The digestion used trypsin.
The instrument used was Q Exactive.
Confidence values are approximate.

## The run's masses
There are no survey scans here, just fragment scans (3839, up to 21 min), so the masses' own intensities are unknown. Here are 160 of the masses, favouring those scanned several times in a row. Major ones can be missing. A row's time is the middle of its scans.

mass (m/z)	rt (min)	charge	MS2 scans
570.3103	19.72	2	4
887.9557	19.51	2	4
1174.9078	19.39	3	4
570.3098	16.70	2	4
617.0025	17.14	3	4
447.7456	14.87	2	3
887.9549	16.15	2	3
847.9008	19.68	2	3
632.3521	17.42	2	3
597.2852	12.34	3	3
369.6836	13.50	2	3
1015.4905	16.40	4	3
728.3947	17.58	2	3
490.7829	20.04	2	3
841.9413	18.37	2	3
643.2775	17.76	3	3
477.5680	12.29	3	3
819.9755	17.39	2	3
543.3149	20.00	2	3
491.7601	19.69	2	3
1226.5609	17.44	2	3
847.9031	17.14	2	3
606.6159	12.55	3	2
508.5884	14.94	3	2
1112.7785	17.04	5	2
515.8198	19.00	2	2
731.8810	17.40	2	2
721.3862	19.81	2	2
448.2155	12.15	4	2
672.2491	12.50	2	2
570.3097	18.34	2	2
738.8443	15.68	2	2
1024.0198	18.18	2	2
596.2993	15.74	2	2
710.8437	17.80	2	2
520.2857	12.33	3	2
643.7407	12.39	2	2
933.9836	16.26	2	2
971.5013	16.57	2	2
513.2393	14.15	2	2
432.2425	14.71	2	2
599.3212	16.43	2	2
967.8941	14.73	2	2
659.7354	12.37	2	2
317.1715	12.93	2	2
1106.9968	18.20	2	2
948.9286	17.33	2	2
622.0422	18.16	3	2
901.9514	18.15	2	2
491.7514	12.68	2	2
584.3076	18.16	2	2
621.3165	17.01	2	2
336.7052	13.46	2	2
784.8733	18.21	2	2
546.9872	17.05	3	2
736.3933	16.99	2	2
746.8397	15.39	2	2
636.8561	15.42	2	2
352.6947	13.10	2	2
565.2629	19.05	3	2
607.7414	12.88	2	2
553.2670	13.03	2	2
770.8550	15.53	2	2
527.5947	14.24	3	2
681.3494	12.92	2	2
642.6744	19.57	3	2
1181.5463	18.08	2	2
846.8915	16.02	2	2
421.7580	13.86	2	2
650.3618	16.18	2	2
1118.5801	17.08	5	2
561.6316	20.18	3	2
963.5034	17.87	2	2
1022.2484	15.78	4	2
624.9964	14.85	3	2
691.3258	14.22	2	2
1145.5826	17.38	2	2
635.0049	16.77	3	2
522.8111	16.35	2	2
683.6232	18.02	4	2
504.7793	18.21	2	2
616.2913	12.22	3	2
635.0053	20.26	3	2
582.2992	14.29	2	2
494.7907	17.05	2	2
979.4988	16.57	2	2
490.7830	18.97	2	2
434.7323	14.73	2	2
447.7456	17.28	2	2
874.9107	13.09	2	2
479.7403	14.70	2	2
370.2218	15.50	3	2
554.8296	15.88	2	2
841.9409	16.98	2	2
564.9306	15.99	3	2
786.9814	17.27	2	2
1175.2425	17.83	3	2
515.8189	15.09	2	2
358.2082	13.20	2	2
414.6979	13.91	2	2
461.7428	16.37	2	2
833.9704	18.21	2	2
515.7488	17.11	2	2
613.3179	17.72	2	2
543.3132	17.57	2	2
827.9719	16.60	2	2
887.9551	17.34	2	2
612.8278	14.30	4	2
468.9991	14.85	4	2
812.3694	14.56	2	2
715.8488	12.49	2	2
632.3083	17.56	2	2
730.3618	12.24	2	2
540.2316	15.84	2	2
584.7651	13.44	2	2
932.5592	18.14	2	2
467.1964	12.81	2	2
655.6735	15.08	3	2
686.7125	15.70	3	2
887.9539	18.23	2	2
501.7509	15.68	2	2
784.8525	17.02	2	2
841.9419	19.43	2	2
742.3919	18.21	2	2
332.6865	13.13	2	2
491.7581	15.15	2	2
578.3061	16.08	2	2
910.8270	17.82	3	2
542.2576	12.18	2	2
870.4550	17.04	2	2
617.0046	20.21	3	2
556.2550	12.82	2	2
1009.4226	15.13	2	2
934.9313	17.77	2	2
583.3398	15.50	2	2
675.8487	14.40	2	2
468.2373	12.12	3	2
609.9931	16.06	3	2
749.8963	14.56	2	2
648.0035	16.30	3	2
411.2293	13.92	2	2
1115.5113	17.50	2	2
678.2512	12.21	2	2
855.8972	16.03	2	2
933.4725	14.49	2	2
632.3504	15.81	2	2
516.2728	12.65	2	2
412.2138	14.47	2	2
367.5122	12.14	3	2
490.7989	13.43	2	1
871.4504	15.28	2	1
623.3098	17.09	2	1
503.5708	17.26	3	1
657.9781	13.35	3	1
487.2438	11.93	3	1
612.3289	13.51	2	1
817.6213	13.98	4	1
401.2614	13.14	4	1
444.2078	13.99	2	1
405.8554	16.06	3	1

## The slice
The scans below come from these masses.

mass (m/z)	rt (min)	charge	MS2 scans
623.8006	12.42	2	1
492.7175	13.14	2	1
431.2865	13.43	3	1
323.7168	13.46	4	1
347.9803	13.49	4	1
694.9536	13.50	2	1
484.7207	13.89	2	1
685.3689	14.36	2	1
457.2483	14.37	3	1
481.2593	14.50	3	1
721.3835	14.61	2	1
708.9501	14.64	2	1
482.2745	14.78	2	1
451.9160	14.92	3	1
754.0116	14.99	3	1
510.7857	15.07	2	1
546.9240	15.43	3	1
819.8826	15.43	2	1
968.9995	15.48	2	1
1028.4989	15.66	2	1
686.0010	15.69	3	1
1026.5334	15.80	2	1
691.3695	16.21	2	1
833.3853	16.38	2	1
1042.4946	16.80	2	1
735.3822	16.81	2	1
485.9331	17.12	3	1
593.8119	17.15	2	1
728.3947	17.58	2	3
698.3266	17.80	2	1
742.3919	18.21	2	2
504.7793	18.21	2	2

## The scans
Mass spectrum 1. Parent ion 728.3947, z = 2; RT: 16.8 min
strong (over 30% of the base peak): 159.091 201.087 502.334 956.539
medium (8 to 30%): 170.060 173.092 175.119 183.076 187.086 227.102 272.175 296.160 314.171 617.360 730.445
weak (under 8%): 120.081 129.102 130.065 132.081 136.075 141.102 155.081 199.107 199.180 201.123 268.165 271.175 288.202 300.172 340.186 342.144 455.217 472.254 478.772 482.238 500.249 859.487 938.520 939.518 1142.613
What each peak is:
y1	175.12
y2	288.20
y4	502.33
y5	617.36
y6	730.45
y7	859.49
y8	956.54
y8++	478.77
y9	1142.61
b2	201.09
b3	314.17
b4	500.25
y2-NH3	271.18
y8-H2O	938.52
y8-NH3	939.52
b2-H2O	183.08
b3-H2O	296.16
b4-H2O	482.24
a2	173.09
a4	472.25
internal PE-CO	199.11
internal PE	227.10
internal LW-CO	272.18
internal LW	300.17
internal PEL	340.19
immonium W	159.09
Best hit: EALWPELDTILR [0.99]

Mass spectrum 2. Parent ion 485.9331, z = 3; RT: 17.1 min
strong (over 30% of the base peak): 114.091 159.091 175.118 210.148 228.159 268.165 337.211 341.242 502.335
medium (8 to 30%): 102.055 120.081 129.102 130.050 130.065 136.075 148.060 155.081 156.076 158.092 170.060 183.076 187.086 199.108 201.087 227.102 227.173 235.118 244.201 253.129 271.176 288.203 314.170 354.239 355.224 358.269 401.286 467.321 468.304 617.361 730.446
Same neutral mass as scan 1, in a different charge state and at about the same time. The peaks in common include that scan's b2, b3, y1, y2, y4, y5 and y6.
What each peak is:
y1	175.12
y2	288.20
y3	401.29
y4	502.34
y5	617.36
y6	730.45
b2	201.09
b3	314.17
y1-NH3	158.09
y2-NH3	271.18
b2-H2O	183.08
a1	102.06
immonium W	159.09
Best hit: EALWPELDTILR [0.99]

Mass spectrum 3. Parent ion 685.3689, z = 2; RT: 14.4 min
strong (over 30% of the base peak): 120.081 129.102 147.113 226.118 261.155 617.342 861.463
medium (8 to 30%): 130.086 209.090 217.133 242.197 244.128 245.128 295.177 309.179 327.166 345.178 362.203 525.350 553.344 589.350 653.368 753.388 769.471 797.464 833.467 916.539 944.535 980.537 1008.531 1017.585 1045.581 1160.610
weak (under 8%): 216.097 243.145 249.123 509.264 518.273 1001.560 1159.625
What each peak is:
y1	147.11
y2	261.16
y3	362.20
y6	753.39
b4	518.27
b5	617.34
b5++	309.18
b7	861.46
b8	1008.53
y1-H2O	129.10
y1-NH3	130.09
y2-H2O	243.15
y2-NH3	244.13
y3-NH3	345.18
b5-CH4SO	553.34
b7-CH4SO	797.46
b8-CH4SO	944.54
b9-CH4SO	1045.58
b10-CH4SO	1159.63
a2	242.20
a5	589.35
a7	833.47
a8	980.54
precursor-CH4SO++	653.37
internal TN	216.10
internal PF-CO	217.13
internal PF	245.13
internal FT	249.12
immonium F	120.08
Best hit: RIM(ox)TVPFFTNK [0.99]

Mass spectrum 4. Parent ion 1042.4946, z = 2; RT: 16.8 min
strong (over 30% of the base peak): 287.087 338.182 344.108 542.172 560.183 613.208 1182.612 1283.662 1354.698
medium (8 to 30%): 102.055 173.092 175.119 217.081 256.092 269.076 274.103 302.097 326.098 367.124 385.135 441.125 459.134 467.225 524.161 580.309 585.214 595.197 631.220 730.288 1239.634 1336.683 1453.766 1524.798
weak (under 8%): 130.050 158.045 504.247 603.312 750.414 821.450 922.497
What each peak is:
y1	175.12
y2	338.18
y3	467.23
y4	580.31
y6	750.41
y7	821.45
y8	922.50
y10	1182.61
y11	1283.66
y12	1354.70
y13	1453.77
y14	1524.80
b1	158.05
b2	287.09
b3	344.11
b4	459.13
b5	560.18
b6	631.22
b7	730.29
y12-H2O	1336.68
b2-H2O	269.08
b3-H2O	326.10
b4-H2O	441.13
b5-H2O	542.17
b6-H2O	613.21
a1	130.05
internal TA	173.09
internal DT	217.08
internal GDT-H2O	256.09
internal GDT	274.10
internal EGD	302.10
internal PYTAA	504.25
internal PYTAAV	603.31
immonium E	102.06
Best hit: (fo)-EEGDTAVATPYTAAVLEYR [0.90]

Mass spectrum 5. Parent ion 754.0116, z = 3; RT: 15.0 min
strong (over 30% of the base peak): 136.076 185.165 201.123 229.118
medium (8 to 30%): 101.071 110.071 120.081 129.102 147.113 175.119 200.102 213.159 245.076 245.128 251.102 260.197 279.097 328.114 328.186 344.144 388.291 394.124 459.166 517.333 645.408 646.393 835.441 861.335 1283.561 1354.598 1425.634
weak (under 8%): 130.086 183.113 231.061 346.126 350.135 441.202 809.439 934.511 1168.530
What each peak is:
y1	147.11
y2	260.20
y3	388.29
y4	517.33
y6	809.44
y9	1168.53
y10	1283.56
y11	1354.60
y12	1425.63
b2	213.16
b3	328.19
y1-H2O	129.10
y1-NH3	130.09
a2	185.17
internal DL-CO	201.12
internal DL	229.12
internal DD	231.06
internal DE	245.08
internal DY-CO	251.10
internal DY	279.10
internal DLD	344.14
internal DYA	350.14
internal DDY	394.12
immonium Y	136.08
Best hit: IVDLDDYAADDDEYEEKLK as its M+1 isotope [0.99]

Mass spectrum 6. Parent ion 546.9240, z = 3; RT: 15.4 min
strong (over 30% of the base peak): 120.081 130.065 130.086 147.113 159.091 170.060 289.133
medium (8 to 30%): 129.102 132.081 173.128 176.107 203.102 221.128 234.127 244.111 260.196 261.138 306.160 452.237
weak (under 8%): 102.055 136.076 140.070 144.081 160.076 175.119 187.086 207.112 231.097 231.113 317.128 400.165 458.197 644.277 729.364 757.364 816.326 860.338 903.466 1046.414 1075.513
What each peak is:
y1	147.11
y2	260.20
y7	903.47
y7++	452.24
y9	1075.51
y1-H2O	129.10
y1-NH3	130.09
a2	306.16
internal TE-CO	203.10
internal TE	231.10
internal DRGE	458.20
immonium E	102.06
immonium F	120.08
immonium W	159.09
Best hit: WFTEGN(deam)DRGEWLK [0.85]; or anything else [0.15]

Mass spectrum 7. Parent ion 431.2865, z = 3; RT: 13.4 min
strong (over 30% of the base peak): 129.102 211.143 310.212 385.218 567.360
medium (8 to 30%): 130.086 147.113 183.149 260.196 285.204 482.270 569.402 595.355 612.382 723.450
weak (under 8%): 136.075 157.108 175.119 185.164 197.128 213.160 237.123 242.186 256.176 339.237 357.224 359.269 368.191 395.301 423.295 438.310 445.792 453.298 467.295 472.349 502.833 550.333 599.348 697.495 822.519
What each peak is:
y1	147.11
y2	260.20
y4	472.35
y5	569.40
y5++	285.20
y6	697.50
b2	256.18
b3	385.22
b4	482.27
b5	595.36
b6	723.45
b8++	467.30
y1-H2O	129.10
y1-NH3	130.09
y2-H2O	242.19
b3-NH3	368.19
a3	357.22
a5	567.36
internal PLV	310.21
internal PLK	339.24
internal PLVI	423.30
internal KPLV	438.31
Best hit: RVEPLKPLVIK [0.99]

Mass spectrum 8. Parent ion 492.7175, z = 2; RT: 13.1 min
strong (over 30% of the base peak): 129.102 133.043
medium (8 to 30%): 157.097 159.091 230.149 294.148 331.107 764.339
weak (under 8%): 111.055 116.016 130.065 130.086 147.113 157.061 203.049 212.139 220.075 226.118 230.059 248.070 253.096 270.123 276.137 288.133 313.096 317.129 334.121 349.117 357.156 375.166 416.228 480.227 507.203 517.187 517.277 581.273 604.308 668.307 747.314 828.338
What each peak is:
y1	147.11
y2	294.15
y3	480.23
y4	581.27
y5	668.31
y6	828.34
b2	157.10
b3	317.13
y1-NH3	130.09
y2-CH4SO	230.15
y2-H2O	276.14
y3-CH4SO	416.23
y4-CH4SO	517.28
y5-CH4SO	604.31
y6-CH4SO	764.34
a2	129.10
internal C(cam)S-CO	220.08
internal C(cam)S-H2O	230.06
internal C(cam)S	248.07
internal TW-H2O	270.12
internal TW	288.13
internal C(cam)ST-H2O	331.11
internal WM(ox)	334.12
internal C(cam)ST	349.12
internal STW-H2O	357.16
internal STW	375.17
immonium C(cam)	133.04
immonium W	159.09
Best hit: GVC(cam)STWM(ox)K [0.99]

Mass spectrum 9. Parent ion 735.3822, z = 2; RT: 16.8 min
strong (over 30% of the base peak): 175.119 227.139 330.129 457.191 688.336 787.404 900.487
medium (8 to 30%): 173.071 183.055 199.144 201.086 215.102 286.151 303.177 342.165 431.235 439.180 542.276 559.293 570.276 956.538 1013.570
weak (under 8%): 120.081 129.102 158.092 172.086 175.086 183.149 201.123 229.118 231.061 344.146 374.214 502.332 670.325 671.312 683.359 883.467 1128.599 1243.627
What each peak is:
y1	175.12
y2	303.18
y3	374.21
y4	431.24
y5	559.29
y6	688.34
y7	787.40
y8	900.49
y9	1013.57
y10	1128.60
y11	1243.63
b2	227.14
b3	342.17
b4	457.19
b5	570.28
b6	683.36
y1-NH3	158.09
y2-NH3	286.15
y6-H2O	670.33
y6-NH3	671.31
y8-NH3	883.47
b4-H2O	439.18
a2	199.14
internal DI-CO	201.12
internal VD	215.10
internal DI	229.12
internal DD	231.06
internal VDD	330.13
internal DDI	344.15
Best hit: (fo)-VVDDILVEQGAQR [0.85]; or anything else [0.15]

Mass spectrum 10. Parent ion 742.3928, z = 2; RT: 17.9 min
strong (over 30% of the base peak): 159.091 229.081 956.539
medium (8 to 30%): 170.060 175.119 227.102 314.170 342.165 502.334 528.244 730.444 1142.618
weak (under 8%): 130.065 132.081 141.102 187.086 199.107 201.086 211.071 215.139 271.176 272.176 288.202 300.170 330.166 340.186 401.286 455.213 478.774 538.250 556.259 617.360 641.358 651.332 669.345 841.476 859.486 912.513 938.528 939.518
Relative to scan 2, the neutral mass is about 27.99 Da heavier. Recurring here: that scan's y1, y2, y3, y4, y5 and y6. Moved by the same mass: that scan's b2 to 229.08, b3 to 342.17.
What each peak is:
y1	175.12
y2	288.20
y3	401.29
y4	502.33
y5	617.36
y6	730.44
y7	859.49
y8	956.54
y8++	478.77
y9	1142.62
b2	229.08
b3	342.17
b4	528.24
y2-NH3	271.18
y7-H2O	841.48
y8-H2O	938.53
y8-NH3	939.52
b2-H2O	211.07
a2	201.09
a3	314.17
internal PE-CO	199.11
internal TI	215.14
internal PE	227.10
internal LW-CO	272.18
internal LW	300.17
internal LDT	330.17
internal PEL	340.19
internal PELD	455.21
internal PELDT	556.26
internal PELDTI	669.35
immonium W	159.09
Best hit: (fo)-EALWPELDTILR [0.90]

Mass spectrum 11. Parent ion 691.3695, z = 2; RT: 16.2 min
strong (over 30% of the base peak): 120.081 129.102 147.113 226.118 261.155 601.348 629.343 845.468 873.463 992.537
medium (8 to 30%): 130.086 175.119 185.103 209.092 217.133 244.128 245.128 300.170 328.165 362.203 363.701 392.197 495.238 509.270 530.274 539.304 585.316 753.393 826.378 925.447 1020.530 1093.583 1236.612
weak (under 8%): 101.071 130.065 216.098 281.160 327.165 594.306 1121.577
Compared with scan 3, the neutral mass is about 12.00 Da heavier. Shared peaks include that scan's y1, y2, y3 and y6. Shifted by that mass: that scan's b4 to 530.27, b5 to 629.34, b7 to 873.46, b8 to 1020.53.
What each peak is:
y1	147.11
y2	261.16
y3	362.20
y4	509.27
y6	753.39
b1	185.10
b4	530.27
b5	629.34
b6++	363.70
b7	873.46
b8	1020.53
b9	1121.58
y1-H2O	129.10
y1-NH3	130.09
y2-NH3	244.13
b2-NH3	281.16
a5	601.35
a7	845.47
a8	992.54
a9	1093.58
internal TN	216.10
internal PF-CO	217.13
internal PF	245.13
internal PFF	392.20
immonium F	120.08
Best hit: (fo)-RIMTVPFFTNK [0.85]; or anything else [0.15]

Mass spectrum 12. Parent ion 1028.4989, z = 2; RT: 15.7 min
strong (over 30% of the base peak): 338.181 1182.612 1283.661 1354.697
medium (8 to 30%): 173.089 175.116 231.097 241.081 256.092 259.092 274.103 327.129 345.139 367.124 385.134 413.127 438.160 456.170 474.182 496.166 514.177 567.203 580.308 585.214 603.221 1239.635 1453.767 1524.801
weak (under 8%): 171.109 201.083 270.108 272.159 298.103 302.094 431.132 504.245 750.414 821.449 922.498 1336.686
Compared with scan 4, this peptide measures about 27.99 Da lighter. The peaks in common include that scan's y6, y7, y8, y10, y11, y12, y13 and y14. Shifted by that mass: scan 4's b2 to 259.09, b6 to 603.22.
What each peak is:
y2	338.18
y4	580.31
y6	750.41
y7	821.45
y8	922.50
y10	1182.61
y11	1283.66
y12	1354.70
y13	1453.77
y14	1524.80
b2	259.09
b6	603.22
y12-H2O	1336.69
b2-H2O	241.08
b3-H2O	298.10
b4-H2O	413.13
b5-H2O	514.18
b6-H2O	585.21
a2	231.10
internal GDT-H2O	256.09
internal TAV	272.16
internal GDT	274.10
internal GDTA	345.14
internal PYTAA	504.25
Best hit: EEGDTAVATPYTAAVLEYR [0.99]

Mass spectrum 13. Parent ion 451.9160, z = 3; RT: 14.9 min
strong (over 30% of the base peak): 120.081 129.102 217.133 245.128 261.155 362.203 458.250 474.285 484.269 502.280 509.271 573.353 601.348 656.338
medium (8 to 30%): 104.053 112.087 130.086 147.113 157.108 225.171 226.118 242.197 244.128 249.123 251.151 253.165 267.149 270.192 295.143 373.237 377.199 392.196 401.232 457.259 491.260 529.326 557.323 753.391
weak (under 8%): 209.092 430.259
Relative to scan 3, this peptide measures about 16.00 Da lighter. Shared peaks include scan 3's y1, y2, y3 and y6. Shifted by that mass: scan 3's b4 to 502.28, b5 to 601.35.
What each peak is:
y1	147.11
y2	261.16
y3	362.20
y4	509.27
y5	656.34
y6	753.39
y6++	377.20
b2	270.19
b3	401.23
b4	502.28
b5	601.35
y1-H2O	129.10
y1-NH3	130.09
y2-NH3	244.13
y4-H2O	491.26
b2-NH3	253.17
b4-H2O	484.27
a2	242.20
a3	373.24
a4	474.29
a5	573.35
internal PF-CO	217.13
internal PF	245.13
internal FT	249.12
internal FF-CO	267.15
internal FF	295.14
internal PFF	392.20
immonium M	104.05
immonium R-NH3	112.09
immonium F	120.08
Best hit: RIMTVPFFTNK [0.99]

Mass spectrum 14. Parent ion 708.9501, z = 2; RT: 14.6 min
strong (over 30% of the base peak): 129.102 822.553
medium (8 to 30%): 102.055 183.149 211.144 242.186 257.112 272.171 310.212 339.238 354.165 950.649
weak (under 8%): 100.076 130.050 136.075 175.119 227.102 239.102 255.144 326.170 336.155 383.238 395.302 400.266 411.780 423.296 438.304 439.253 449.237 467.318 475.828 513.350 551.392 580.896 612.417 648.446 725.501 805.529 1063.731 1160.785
What each peak is:
y1	175.12
y2	272.17
y3	400.27
y4	513.35
y5	612.42
y6	725.50
y7	822.55
y7++	411.78
y8	950.65
y8++	475.83
y9	1063.73
y10	1160.79
y10++	580.90
b2	257.11
b3	354.17
y2-NH3	255.14
y3-NH3	383.24
y7-NH3	805.53
y8-NH3++	467.32
b2-H2O	239.10
b3-H2O	336.16
b4-H2O	449.24
a1	100.08
a3	326.17
internal PL-CO	183.15
internal PL	211.14
internal EP	227.10
internal LK	242.19
internal PLV	310.21
internal PLK	339.24
internal PLVI	423.30
internal KPLV	438.30
internal PLVIK	551.39
internal PLKPLV	648.45
immonium E	102.06
Best hit: (fo)-VEPLKPLVIKPR [0.85]; or anything else [0.15]

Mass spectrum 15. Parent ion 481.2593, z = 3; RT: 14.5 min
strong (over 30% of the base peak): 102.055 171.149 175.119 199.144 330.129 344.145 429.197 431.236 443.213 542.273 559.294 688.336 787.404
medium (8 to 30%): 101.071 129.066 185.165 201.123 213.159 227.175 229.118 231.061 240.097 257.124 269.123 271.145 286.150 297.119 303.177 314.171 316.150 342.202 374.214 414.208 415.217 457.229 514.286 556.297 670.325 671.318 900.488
Relative to scan 9, this peptide measures about 27.99 Da lighter. Recurring here: scan 9's y1, y2, y3, y4, y5, y6, y7 and y8. Shifted by that mass: scan 9's b2 to 199.14, b3 to 314.17, b4 to 429.20.
What each peak is:
y1	175.12
y2	303.18
y3	374.21
y4	431.24
y5	559.29
y6	688.34
y7	787.40
y8	900.49
b2	199.14
b3	314.17
b4	429.20
y2-NH3	286.15
y4-NH3	414.21
y6-H2O	670.33
a2	171.15
internal GA	129.07
internal LV-CO	185.17
internal DI-CO	201.12
internal LV	213.16
internal IL	227.18
internal DI	229.12
internal DD	231.06
internal QGA	257.12
internal VDD	330.13
internal DIL	342.20
internal DDI	344.15
internal VDDI	443.21
internal DDIL	457.23
immonium Q	101.07
immonium E	102.06
Best hit: VVDDILVEQGAQR [0.99]

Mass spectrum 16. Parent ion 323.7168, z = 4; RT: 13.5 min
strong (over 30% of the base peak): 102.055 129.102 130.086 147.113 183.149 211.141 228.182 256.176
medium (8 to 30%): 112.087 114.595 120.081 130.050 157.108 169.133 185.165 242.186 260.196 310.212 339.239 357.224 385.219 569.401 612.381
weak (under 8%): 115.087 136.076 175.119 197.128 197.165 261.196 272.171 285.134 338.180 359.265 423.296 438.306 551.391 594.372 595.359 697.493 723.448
Same neutral mass as scan 7, at another charge and at about the same time. Shared peaks include that scan's b2, b3, b5, b6, y1, y2, y5 and y6.
What each peak is:
y1	147.11
y2	260.20
y3	359.27
y5	569.40
y6	697.49
b2	256.18
b3	385.22
b5	595.36
b6	723.45
y1-H2O	129.10
y1-NH3	130.09
y2-H2O	242.19
b2-NH3++	120.08
a2	228.18
a3	357.22
internal PLV	310.21
internal PLK	339.24
internal PLVI	423.30
internal KPLV	438.31
immonium E	102.06
immonium R-NH3	112.09
Best hit: RVEPLKPLVIK [0.99]

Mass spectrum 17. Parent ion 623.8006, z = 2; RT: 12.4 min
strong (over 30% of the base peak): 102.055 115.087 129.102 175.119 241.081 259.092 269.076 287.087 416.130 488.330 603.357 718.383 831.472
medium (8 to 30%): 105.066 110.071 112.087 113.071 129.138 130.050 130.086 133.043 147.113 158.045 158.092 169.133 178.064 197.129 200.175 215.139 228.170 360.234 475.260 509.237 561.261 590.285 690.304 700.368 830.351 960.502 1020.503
What each peak is:
y1	147.11
y4	488.33
y5	603.36
y6	718.38
y7	831.47
y8	960.50
b1	158.05
b2	287.09
b3	416.13
y1-H2O	129.10
y1-NH3	130.09
y6-H2O	700.37
b2-H2O	269.08
a1	130.05
a2	259.09
immonium E	102.06
immonium R-NH3	112.09
Best hit: (fo)-EEEIDDGRKK [0.90]

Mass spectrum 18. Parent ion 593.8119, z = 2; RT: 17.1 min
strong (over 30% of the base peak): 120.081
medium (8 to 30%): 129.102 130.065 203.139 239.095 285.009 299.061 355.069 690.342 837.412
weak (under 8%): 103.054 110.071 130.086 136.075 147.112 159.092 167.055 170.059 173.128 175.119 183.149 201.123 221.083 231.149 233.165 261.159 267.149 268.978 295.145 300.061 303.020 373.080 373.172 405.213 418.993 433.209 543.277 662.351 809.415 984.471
What each peak is:
y2	203.14
b3	373.17
b5	543.28
b6	690.34
b7	837.41
b8	984.47
a6	662.35
a7	809.42
internal FL-CO	233.17
internal FL	261.16
internal FF-CO	267.15
internal FF	295.15
internal DVAF	433.21
immonium F	120.08
Best hit: KEDVAFFFLA [0.99]

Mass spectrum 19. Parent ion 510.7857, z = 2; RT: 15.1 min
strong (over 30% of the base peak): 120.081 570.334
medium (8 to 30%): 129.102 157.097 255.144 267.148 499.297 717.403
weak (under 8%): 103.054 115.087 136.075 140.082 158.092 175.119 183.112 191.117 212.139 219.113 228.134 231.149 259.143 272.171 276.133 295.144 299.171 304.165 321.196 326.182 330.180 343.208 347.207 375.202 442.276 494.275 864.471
What each peak is:
y1	175.12
y2	272.17
y3	343.21
y4	442.28
y5	499.30
y6	570.33
y7	717.40
y8	864.47
b2	157.10
b3	304.17
y1-NH3	158.09
y2-NH3	255.14
y3-NH3	326.18
a2	129.10
internal FA-CO	191.12
internal FA	219.11
internal AGV	228.13
internal FF-CO	267.15
internal FAG	276.13
internal FF	295.14
internal AGVA	299.17
internal FAGV	375.20
immonium F	120.08
Best hit: GVFFAGVAPR [0.99]

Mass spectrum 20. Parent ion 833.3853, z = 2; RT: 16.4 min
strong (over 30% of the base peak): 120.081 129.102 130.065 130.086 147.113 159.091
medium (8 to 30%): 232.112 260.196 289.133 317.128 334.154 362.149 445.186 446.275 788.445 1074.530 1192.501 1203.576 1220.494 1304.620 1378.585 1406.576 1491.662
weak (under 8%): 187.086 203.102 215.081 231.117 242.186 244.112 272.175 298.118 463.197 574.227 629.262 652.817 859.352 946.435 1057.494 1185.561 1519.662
What each peak is:
y1	147.11
y2	260.20
y3	446.28
y6	788.45
y9	1074.53
y10	1203.58
y11	1304.62
y11++	652.82
b1	215.08
b2	362.15
b3	463.20
b10	1220.49
b11	1406.58
b12	1519.66
y1-H2O	129.10
y1-NH3	130.09
y2-H2O	242.19
y10-H2O	1185.56
b3-H2O	445.19
b4-H2O	574.23
a1	187.09
a2	334.15
a10	1192.50
a11	1378.59
a12	1491.66
immonium F	120.08
immonium W	159.09
Best hit: (fo)-WFTEGNDRGEWLK [0.85]; or anything else [0.15]

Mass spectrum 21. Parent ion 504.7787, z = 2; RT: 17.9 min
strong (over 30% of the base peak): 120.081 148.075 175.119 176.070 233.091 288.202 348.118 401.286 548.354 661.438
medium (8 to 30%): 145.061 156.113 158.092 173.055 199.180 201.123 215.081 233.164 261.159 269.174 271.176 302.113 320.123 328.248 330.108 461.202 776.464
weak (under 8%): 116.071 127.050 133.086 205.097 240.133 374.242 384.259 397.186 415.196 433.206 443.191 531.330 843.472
What each peak is:
y1	175.12
y2	288.20
y3	401.29
y4	548.35
y5	661.44
y6	776.46
b1	176.07
b2	233.09
b3	348.12
b4	461.20
y1-NH3	158.09
y2-NH3	271.18
y3-NH3	384.26
y4-NH3	531.33
b2-H2O	215.08
b3-H2O	330.11
b4-H2O	443.19
a1	148.08
a2	205.10
a3	320.12
a4	433.21
internal GD-CO	145.06
internal GD	173.06
internal LF-CO	233.16
internal LF	261.16
internal LFL	374.24
immonium F	120.08
Best hit: (fo)-FGDLFLLR [0.90]

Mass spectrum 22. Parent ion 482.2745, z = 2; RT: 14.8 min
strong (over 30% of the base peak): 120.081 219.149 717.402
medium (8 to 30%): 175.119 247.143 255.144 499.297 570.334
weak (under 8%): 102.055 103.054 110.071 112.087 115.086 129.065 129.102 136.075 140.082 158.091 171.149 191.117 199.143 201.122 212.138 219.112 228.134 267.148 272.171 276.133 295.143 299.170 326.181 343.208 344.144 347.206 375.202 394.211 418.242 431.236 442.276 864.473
Relative to scan 19, the neutral mass is about 57.02 Da lighter. Recurring here: that scan's y1, y2, y3, y4, y5, y6, y7 and y8. Moved by the same mass: that scan's b3 to 247.14 (b2 here).
What each peak is:
y1	175.12
y2	272.17
y3	343.21
y4	442.28
y5	499.30
y6	570.33
y7	717.40
y8	864.47
b2	247.14
b3	394.21
y1-NH3	158.09
y2-NH3	255.14
y3-NH3	326.18
a2	219.15
internal AG	129.07
internal FA-CO	191.12
internal FA	219.11
internal AGV	228.13
internal FF-CO	267.15
internal FAG	276.13
internal FF	295.14
internal AGVA	299.17
internal FAGV	375.20
immonium R-NH3	112.09
immonium F	120.08
Best hit: VFFAGVAPR [0.99]

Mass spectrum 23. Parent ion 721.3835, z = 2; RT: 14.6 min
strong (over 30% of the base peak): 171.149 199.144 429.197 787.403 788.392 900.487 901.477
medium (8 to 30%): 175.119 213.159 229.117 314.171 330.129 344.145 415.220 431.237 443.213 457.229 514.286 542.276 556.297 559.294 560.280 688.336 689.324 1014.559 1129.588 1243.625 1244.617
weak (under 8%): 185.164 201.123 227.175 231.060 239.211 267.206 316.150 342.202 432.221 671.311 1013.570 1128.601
The same neutral mass as scan 15, at another charge and at about the same time. The peaks in common include that scan's b3, b4, y1, y4, y5, y6, y7 and y8.
What each peak is:
y1	175.12
y4	431.24
y5	559.29
y6	688.34
y7	787.40
y8	900.49
y9	1013.57
y10	1128.60
y11	1243.63
b2	199.14
b3	314.17
b4	429.20
b5	542.28
y6-NH3	671.31
a2	171.15
a5	514.29
internal LV-CO	185.16
internal DI-CO	201.12
internal LV	213.16
internal IL	227.18
internal DI	229.12
internal DD	231.06
internal VDD	330.13
internal DIL	342.20
internal DDI	344.15
internal VDDI	443.21
internal DDIL	457.23
Best hit: VVDDILVEQGAQR [0.99]

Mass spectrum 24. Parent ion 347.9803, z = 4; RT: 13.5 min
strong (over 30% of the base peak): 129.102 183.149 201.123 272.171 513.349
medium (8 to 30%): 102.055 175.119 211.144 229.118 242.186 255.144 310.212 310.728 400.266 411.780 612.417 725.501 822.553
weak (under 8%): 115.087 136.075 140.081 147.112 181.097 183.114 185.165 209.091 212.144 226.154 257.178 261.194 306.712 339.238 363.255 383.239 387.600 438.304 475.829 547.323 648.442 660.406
Relative to scan 14, this peptide measures about 27.99 Da lighter. Recurring here: scan 14's y2, y3, y4, y5, y6, y7, y7++ and y8++. Shifted by that mass: that scan's b2 to 229.12.
What each peak is:
y1	175.12
y2	272.17
y3	400.27
y4	513.35
y4++	257.18
y5	612.42
y5++	306.71
y6	725.50
y6++	363.26
y7	822.55
y7++	411.78
y8++	475.83
y10+++	387.60
b2	229.12
y2-NH3	255.14
y3-NH3	383.24
a2	201.12
internal PL-CO	183.15
internal PL	211.14
internal KP	226.15
internal LK	242.19
internal PLV	310.21
internal PLK	339.24
internal KPLV	438.30
internal PLKPLV	648.44
immonium E	102.06
Best hit: VEPLKPLVIKPR [0.99]

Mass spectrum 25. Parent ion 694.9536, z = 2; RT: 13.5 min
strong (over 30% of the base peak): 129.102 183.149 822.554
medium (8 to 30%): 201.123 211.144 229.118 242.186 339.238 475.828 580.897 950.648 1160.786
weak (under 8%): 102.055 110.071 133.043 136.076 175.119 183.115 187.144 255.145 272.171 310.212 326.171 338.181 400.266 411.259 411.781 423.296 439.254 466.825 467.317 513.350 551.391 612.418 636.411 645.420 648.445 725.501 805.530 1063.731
Same neutral mass as scan 24, at another charge and at about the same time. Recurring here: that scan's y2, y3, y4, y5, y6, y7, y7++ and y8++.
What each peak is:
y1	175.12
y2	272.17
y3	400.27
y4	513.35
y5	612.42
y6	725.50
y7	822.55
y7++	411.78
y8	950.65
y8++	475.83
y9	1063.73
y10	1160.79
y10++	580.90
y11++	645.42
b2	229.12
b3	326.17
b4	439.25
y2-NH3	255.15
y7-NH3	805.53
y8-NH3++	467.32
y11-H2O++	636.41
a2	201.12
a4	411.26
internal PL-CO	183.15
internal PL	211.14
internal LK	242.19
internal PLV	310.21
internal PLK	339.24
internal PLVI	423.30
internal PLVIK	551.39
internal PLKPLV	648.45
immonium E	102.06
Best hit: VEPLKPLVIKPR [0.99]

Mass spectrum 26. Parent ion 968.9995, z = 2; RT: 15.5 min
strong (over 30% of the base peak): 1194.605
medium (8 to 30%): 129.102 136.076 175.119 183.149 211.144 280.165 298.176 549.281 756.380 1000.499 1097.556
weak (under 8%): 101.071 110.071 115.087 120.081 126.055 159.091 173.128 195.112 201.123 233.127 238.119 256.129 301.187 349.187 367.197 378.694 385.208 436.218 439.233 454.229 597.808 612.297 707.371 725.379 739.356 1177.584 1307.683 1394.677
What each peak is:
y1	175.12
y6	756.38
y8	1000.50
y9	1097.56
y9++	549.28
y10	1194.61
y10++	597.81
y11	1307.68
b3	256.13
y6-NH3	739.36
y10-NH3	1177.58
b3-H2O	238.12
b7-H2O	612.30
b8-H2O	725.38
internal IS-CO	173.13
internal PI-CO	183.15
internal PP	195.11
internal IS	201.12
internal PI	211.14
internal PIS-H2O	280.17
internal PIS	298.18
internal PISS	385.21
internal PPPF	439.23
immonium F	120.08
Best hit: GTPISSSLPPPFPPC(cam)NLR [0.90]

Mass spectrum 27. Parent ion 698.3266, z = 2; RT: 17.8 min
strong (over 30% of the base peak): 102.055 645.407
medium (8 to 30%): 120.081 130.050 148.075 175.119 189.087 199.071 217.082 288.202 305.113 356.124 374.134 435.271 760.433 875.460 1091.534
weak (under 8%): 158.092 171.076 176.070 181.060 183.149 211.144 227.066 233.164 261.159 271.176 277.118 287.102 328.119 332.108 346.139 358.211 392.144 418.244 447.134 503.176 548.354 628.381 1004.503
What each peak is:
y1	175.12
y2	288.20
y3	435.27
y4	548.35
y5	645.41
y6	760.43
y7	875.46
y8	1004.50
y9	1091.53
b1	176.07
b2	305.11
b3	392.14
y1-NH3	158.09
y2-NH3	271.18
y3-NH3	418.24
y5-NH3	628.38
b2-H2O	287.10
b3-H2O	374.13
b4-H2O	503.18
a1	148.08
a2	277.12
internal PL-CO	183.15
internal ES-CO	189.09
internal ES-H2O	199.07
internal PL	211.14
internal ES	217.08
internal LF-CO	233.16
internal LF	261.16
internal SED	332.11
internal PLF	358.21
internal SEDD	447.13
immonium E	102.06
immonium F	120.08
Best hit: (fo)-FESEDDPLFLR [0.90]

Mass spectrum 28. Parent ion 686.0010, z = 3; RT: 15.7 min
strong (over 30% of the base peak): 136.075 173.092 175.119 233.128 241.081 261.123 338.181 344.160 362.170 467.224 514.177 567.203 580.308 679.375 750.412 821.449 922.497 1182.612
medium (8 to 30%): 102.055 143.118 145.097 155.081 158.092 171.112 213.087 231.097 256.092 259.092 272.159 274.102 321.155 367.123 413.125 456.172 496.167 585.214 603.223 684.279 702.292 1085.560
The same neutral mass as scan 12, at another charge and at about the same time. The peaks in common include scan 12's b2, b6, y2, y4, y6, y7, y8 and y10.
What each peak is:
y1	175.12
y2	338.18
y3	467.22
y4	580.31
y5	679.38
y6	750.41
y7	821.45
y8	922.50
y9	1085.56
y10	1182.61
b2	259.09
b6	603.22
b7	702.29
y1-NH3	158.09
y2-NH3	321.16
b2-H2O	241.08
b4-H2O	413.13
b5-H2O	514.18
b6-H2O	585.21
b7-H2O	684.28
a1	102.06
a2	231.10
internal AV-CO	143.12
internal TA-CO	145.10
internal TA-H2O	155.08
internal AV	171.11
internal TA	173.09
internal PY-CO	233.13
internal GDT-H2O	256.09
internal PY	261.12
internal TAV	272.16
internal GDT	274.10
internal TPY-H2O	344.16
internal TPY	362.17
immonium Y	136.08
Best hit: EEGDTAVATPYTAAVLEYR [0.99]

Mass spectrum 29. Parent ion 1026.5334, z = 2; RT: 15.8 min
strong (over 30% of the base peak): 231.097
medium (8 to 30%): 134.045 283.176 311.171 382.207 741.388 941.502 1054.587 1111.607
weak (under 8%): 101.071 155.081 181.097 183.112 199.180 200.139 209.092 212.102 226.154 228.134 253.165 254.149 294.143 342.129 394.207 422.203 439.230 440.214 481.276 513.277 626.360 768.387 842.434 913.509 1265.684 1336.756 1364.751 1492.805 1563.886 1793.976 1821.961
What each peak is:
y1	134.05
y2	231.10
b4	513.28
b5	626.36
b6	741.39
b7	842.43
b8	941.50
b9	1054.59
b10	1111.61
b12	1265.68
b13	1364.75
b14	1492.81
b17	1821.96
y3-H2O	342.13
b2-NH3	253.17
a8	913.51
a13	1336.76
a17	1793.98
internal GP	155.08
internal VQ-CO	200.14
internal GPG	212.10
internal VQ	228.13
internal PGV	254.15
internal GPGV	311.17
internal PGVQ	382.21
internal PGVQV	481.28
immonium Q	101.07
Best hit: LRNELDTVLGPGVQVTEPD [0.50]; or LRNEIDTVLGPGVQVTEPD [0.50]
These differ only by I and L, which have the same mass.

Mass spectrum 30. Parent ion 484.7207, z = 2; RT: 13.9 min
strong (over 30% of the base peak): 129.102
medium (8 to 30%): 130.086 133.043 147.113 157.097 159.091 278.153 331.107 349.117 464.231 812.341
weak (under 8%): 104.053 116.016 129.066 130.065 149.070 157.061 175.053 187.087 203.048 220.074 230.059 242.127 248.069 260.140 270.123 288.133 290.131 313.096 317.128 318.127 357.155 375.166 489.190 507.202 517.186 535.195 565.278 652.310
Compared with scan 8, this peptide measures about 15.99 Da lighter. The peaks in common include scan 8's b2, b3 and y1. Shifted by that mass: scan 8's y2 to 278.15, y3 to 464.23, y4 to 565.28, y5 to 652.31, y6 to 812.34.
What each peak is:
y1	147.11
y2	278.15
y3	464.23
y4	565.28
y5	652.31
y6	812.34
b2	157.10
b3	317.13
y1-NH3	130.09
y2-H2O	260.14
a2	129.10
internal C(cam)S-CO	220.07
internal C(cam)S-H2O	230.06
internal C(cam)S	248.07
internal TW-H2O	270.12
internal TW	288.13
internal WM-CO	290.13
internal WM	318.13
internal C(cam)ST-H2O	331.11
internal C(cam)ST	349.12
internal STW-H2O	357.16
internal STW	375.17
internal C(cam)STW	535.20
immonium M	104.05
immonium C(cam)	133.04
immonium W	159.09
Best hit: GVC(cam)STWMK [0.99]

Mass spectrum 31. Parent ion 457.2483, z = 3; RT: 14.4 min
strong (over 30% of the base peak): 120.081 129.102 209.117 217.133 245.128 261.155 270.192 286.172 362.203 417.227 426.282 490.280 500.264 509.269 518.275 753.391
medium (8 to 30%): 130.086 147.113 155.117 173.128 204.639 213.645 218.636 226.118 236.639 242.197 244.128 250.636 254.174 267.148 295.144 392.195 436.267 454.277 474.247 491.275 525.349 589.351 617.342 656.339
Same neutral mass as scan 3, in a different charge state and at about the same time. Recurring here: that scan's b4, b5, y1, y2, y3 and y6.
What each peak is:
y1	147.11
y2	261.16
y3	362.20
y4	509.27
y5	656.34
y6	753.39
b2	270.19
b3	417.23
b3++	209.12
b4	518.28
b5	617.34
y1-H2O	129.10
y1-NH3	130.09
y2-NH3	244.13
b4-CH4SO	454.28
b4-H2O	500.26
b4-H2O++	250.64
a2	242.20
a4	490.28
a5	589.35
internal PF-CO	217.13
internal PF	245.13
internal FF-CO	267.15
internal FF	295.14
internal PFF	392.20
immonium F	120.08
Best hit: RIM(ox)TVPFFTNK [0.99]

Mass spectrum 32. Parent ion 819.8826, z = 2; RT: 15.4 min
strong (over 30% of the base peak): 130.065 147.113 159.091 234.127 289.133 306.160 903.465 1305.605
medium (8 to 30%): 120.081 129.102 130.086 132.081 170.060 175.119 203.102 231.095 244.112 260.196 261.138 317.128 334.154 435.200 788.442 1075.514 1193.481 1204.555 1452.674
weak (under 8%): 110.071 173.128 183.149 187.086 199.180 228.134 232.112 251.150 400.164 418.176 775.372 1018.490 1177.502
The same neutral mass as scan 6, at another charge and at about the same time. Shared peaks include scan 6's y1, y2, y7 and y9.
What each peak is:
y1	147.11
y2	260.20
y6	788.44
y7	903.47
y8	1018.49
y9	1075.51
y10	1204.56
y11	1305.61
y12	1452.67
b2	334.15
b3	435.20
b10	1193.48
y1-H2O	129.10
y1-NH3	130.09
a2	306.16
internal TE-CO	203.10
internal TE	231.10
immonium F	120.08
immonium W	159.09
Best hit: WFTEGN(deam)DRGEWLK [0.99]

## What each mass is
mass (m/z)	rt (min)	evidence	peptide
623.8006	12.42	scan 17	(fo)-EEEIDDGRKK
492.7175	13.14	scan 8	GVC(cam)STWM(ox)K
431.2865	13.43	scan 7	RVEPLKPLVIK
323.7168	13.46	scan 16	RVEPLKPLVIK
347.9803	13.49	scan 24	VEPLKPLVIKPR
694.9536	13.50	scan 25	VEPLKPLVIKPR
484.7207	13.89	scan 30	GVC(cam)STWMK
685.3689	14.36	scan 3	RIM(ox)TVPFFTNK
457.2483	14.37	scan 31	RIM(ox)TVPFFTNK
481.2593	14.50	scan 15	VVDDILVEQGAQR
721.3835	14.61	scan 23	VVDDILVEQGAQR
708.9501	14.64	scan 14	(fo)-VEPLKPLVIKPR
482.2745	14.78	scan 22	VFFAGVAPR
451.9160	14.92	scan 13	RIMTVPFFTNK
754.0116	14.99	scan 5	IVDLDDYAADDDEYEEKLK as its M+1 isotope
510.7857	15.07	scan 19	GVFFAGVAPR
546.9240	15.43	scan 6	WFTEGN(deam)DRGEWLK
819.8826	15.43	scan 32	WFTEGN(deam)DRGEWLK
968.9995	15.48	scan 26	GTPISSSLPPPFPPC(cam)NLR
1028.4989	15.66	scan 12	EEGDTAVATPYTAAVLEYR
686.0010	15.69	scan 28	EEGDTAVATPYTAAVLEYR
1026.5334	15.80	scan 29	LRNELDTVLGPGVQVTEPD (I or L uncertain)
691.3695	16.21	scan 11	(fo)-RIMTVPFFTNK
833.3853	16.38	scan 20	(fo)-WFTEGNDRGEWLK
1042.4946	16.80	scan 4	(fo)-EEGDTAVATPYTAAVLEYR
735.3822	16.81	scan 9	(fo)-VVDDILVEQGAQR
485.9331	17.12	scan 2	EALWPELDTILR
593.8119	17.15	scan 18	KEDVAFFFLA
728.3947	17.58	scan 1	EALWPELDTILR
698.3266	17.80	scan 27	(fo)-FESEDDPLFLR
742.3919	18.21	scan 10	(fo)-EALWPELDTILR
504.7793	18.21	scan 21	(fo)-FGDLFLLR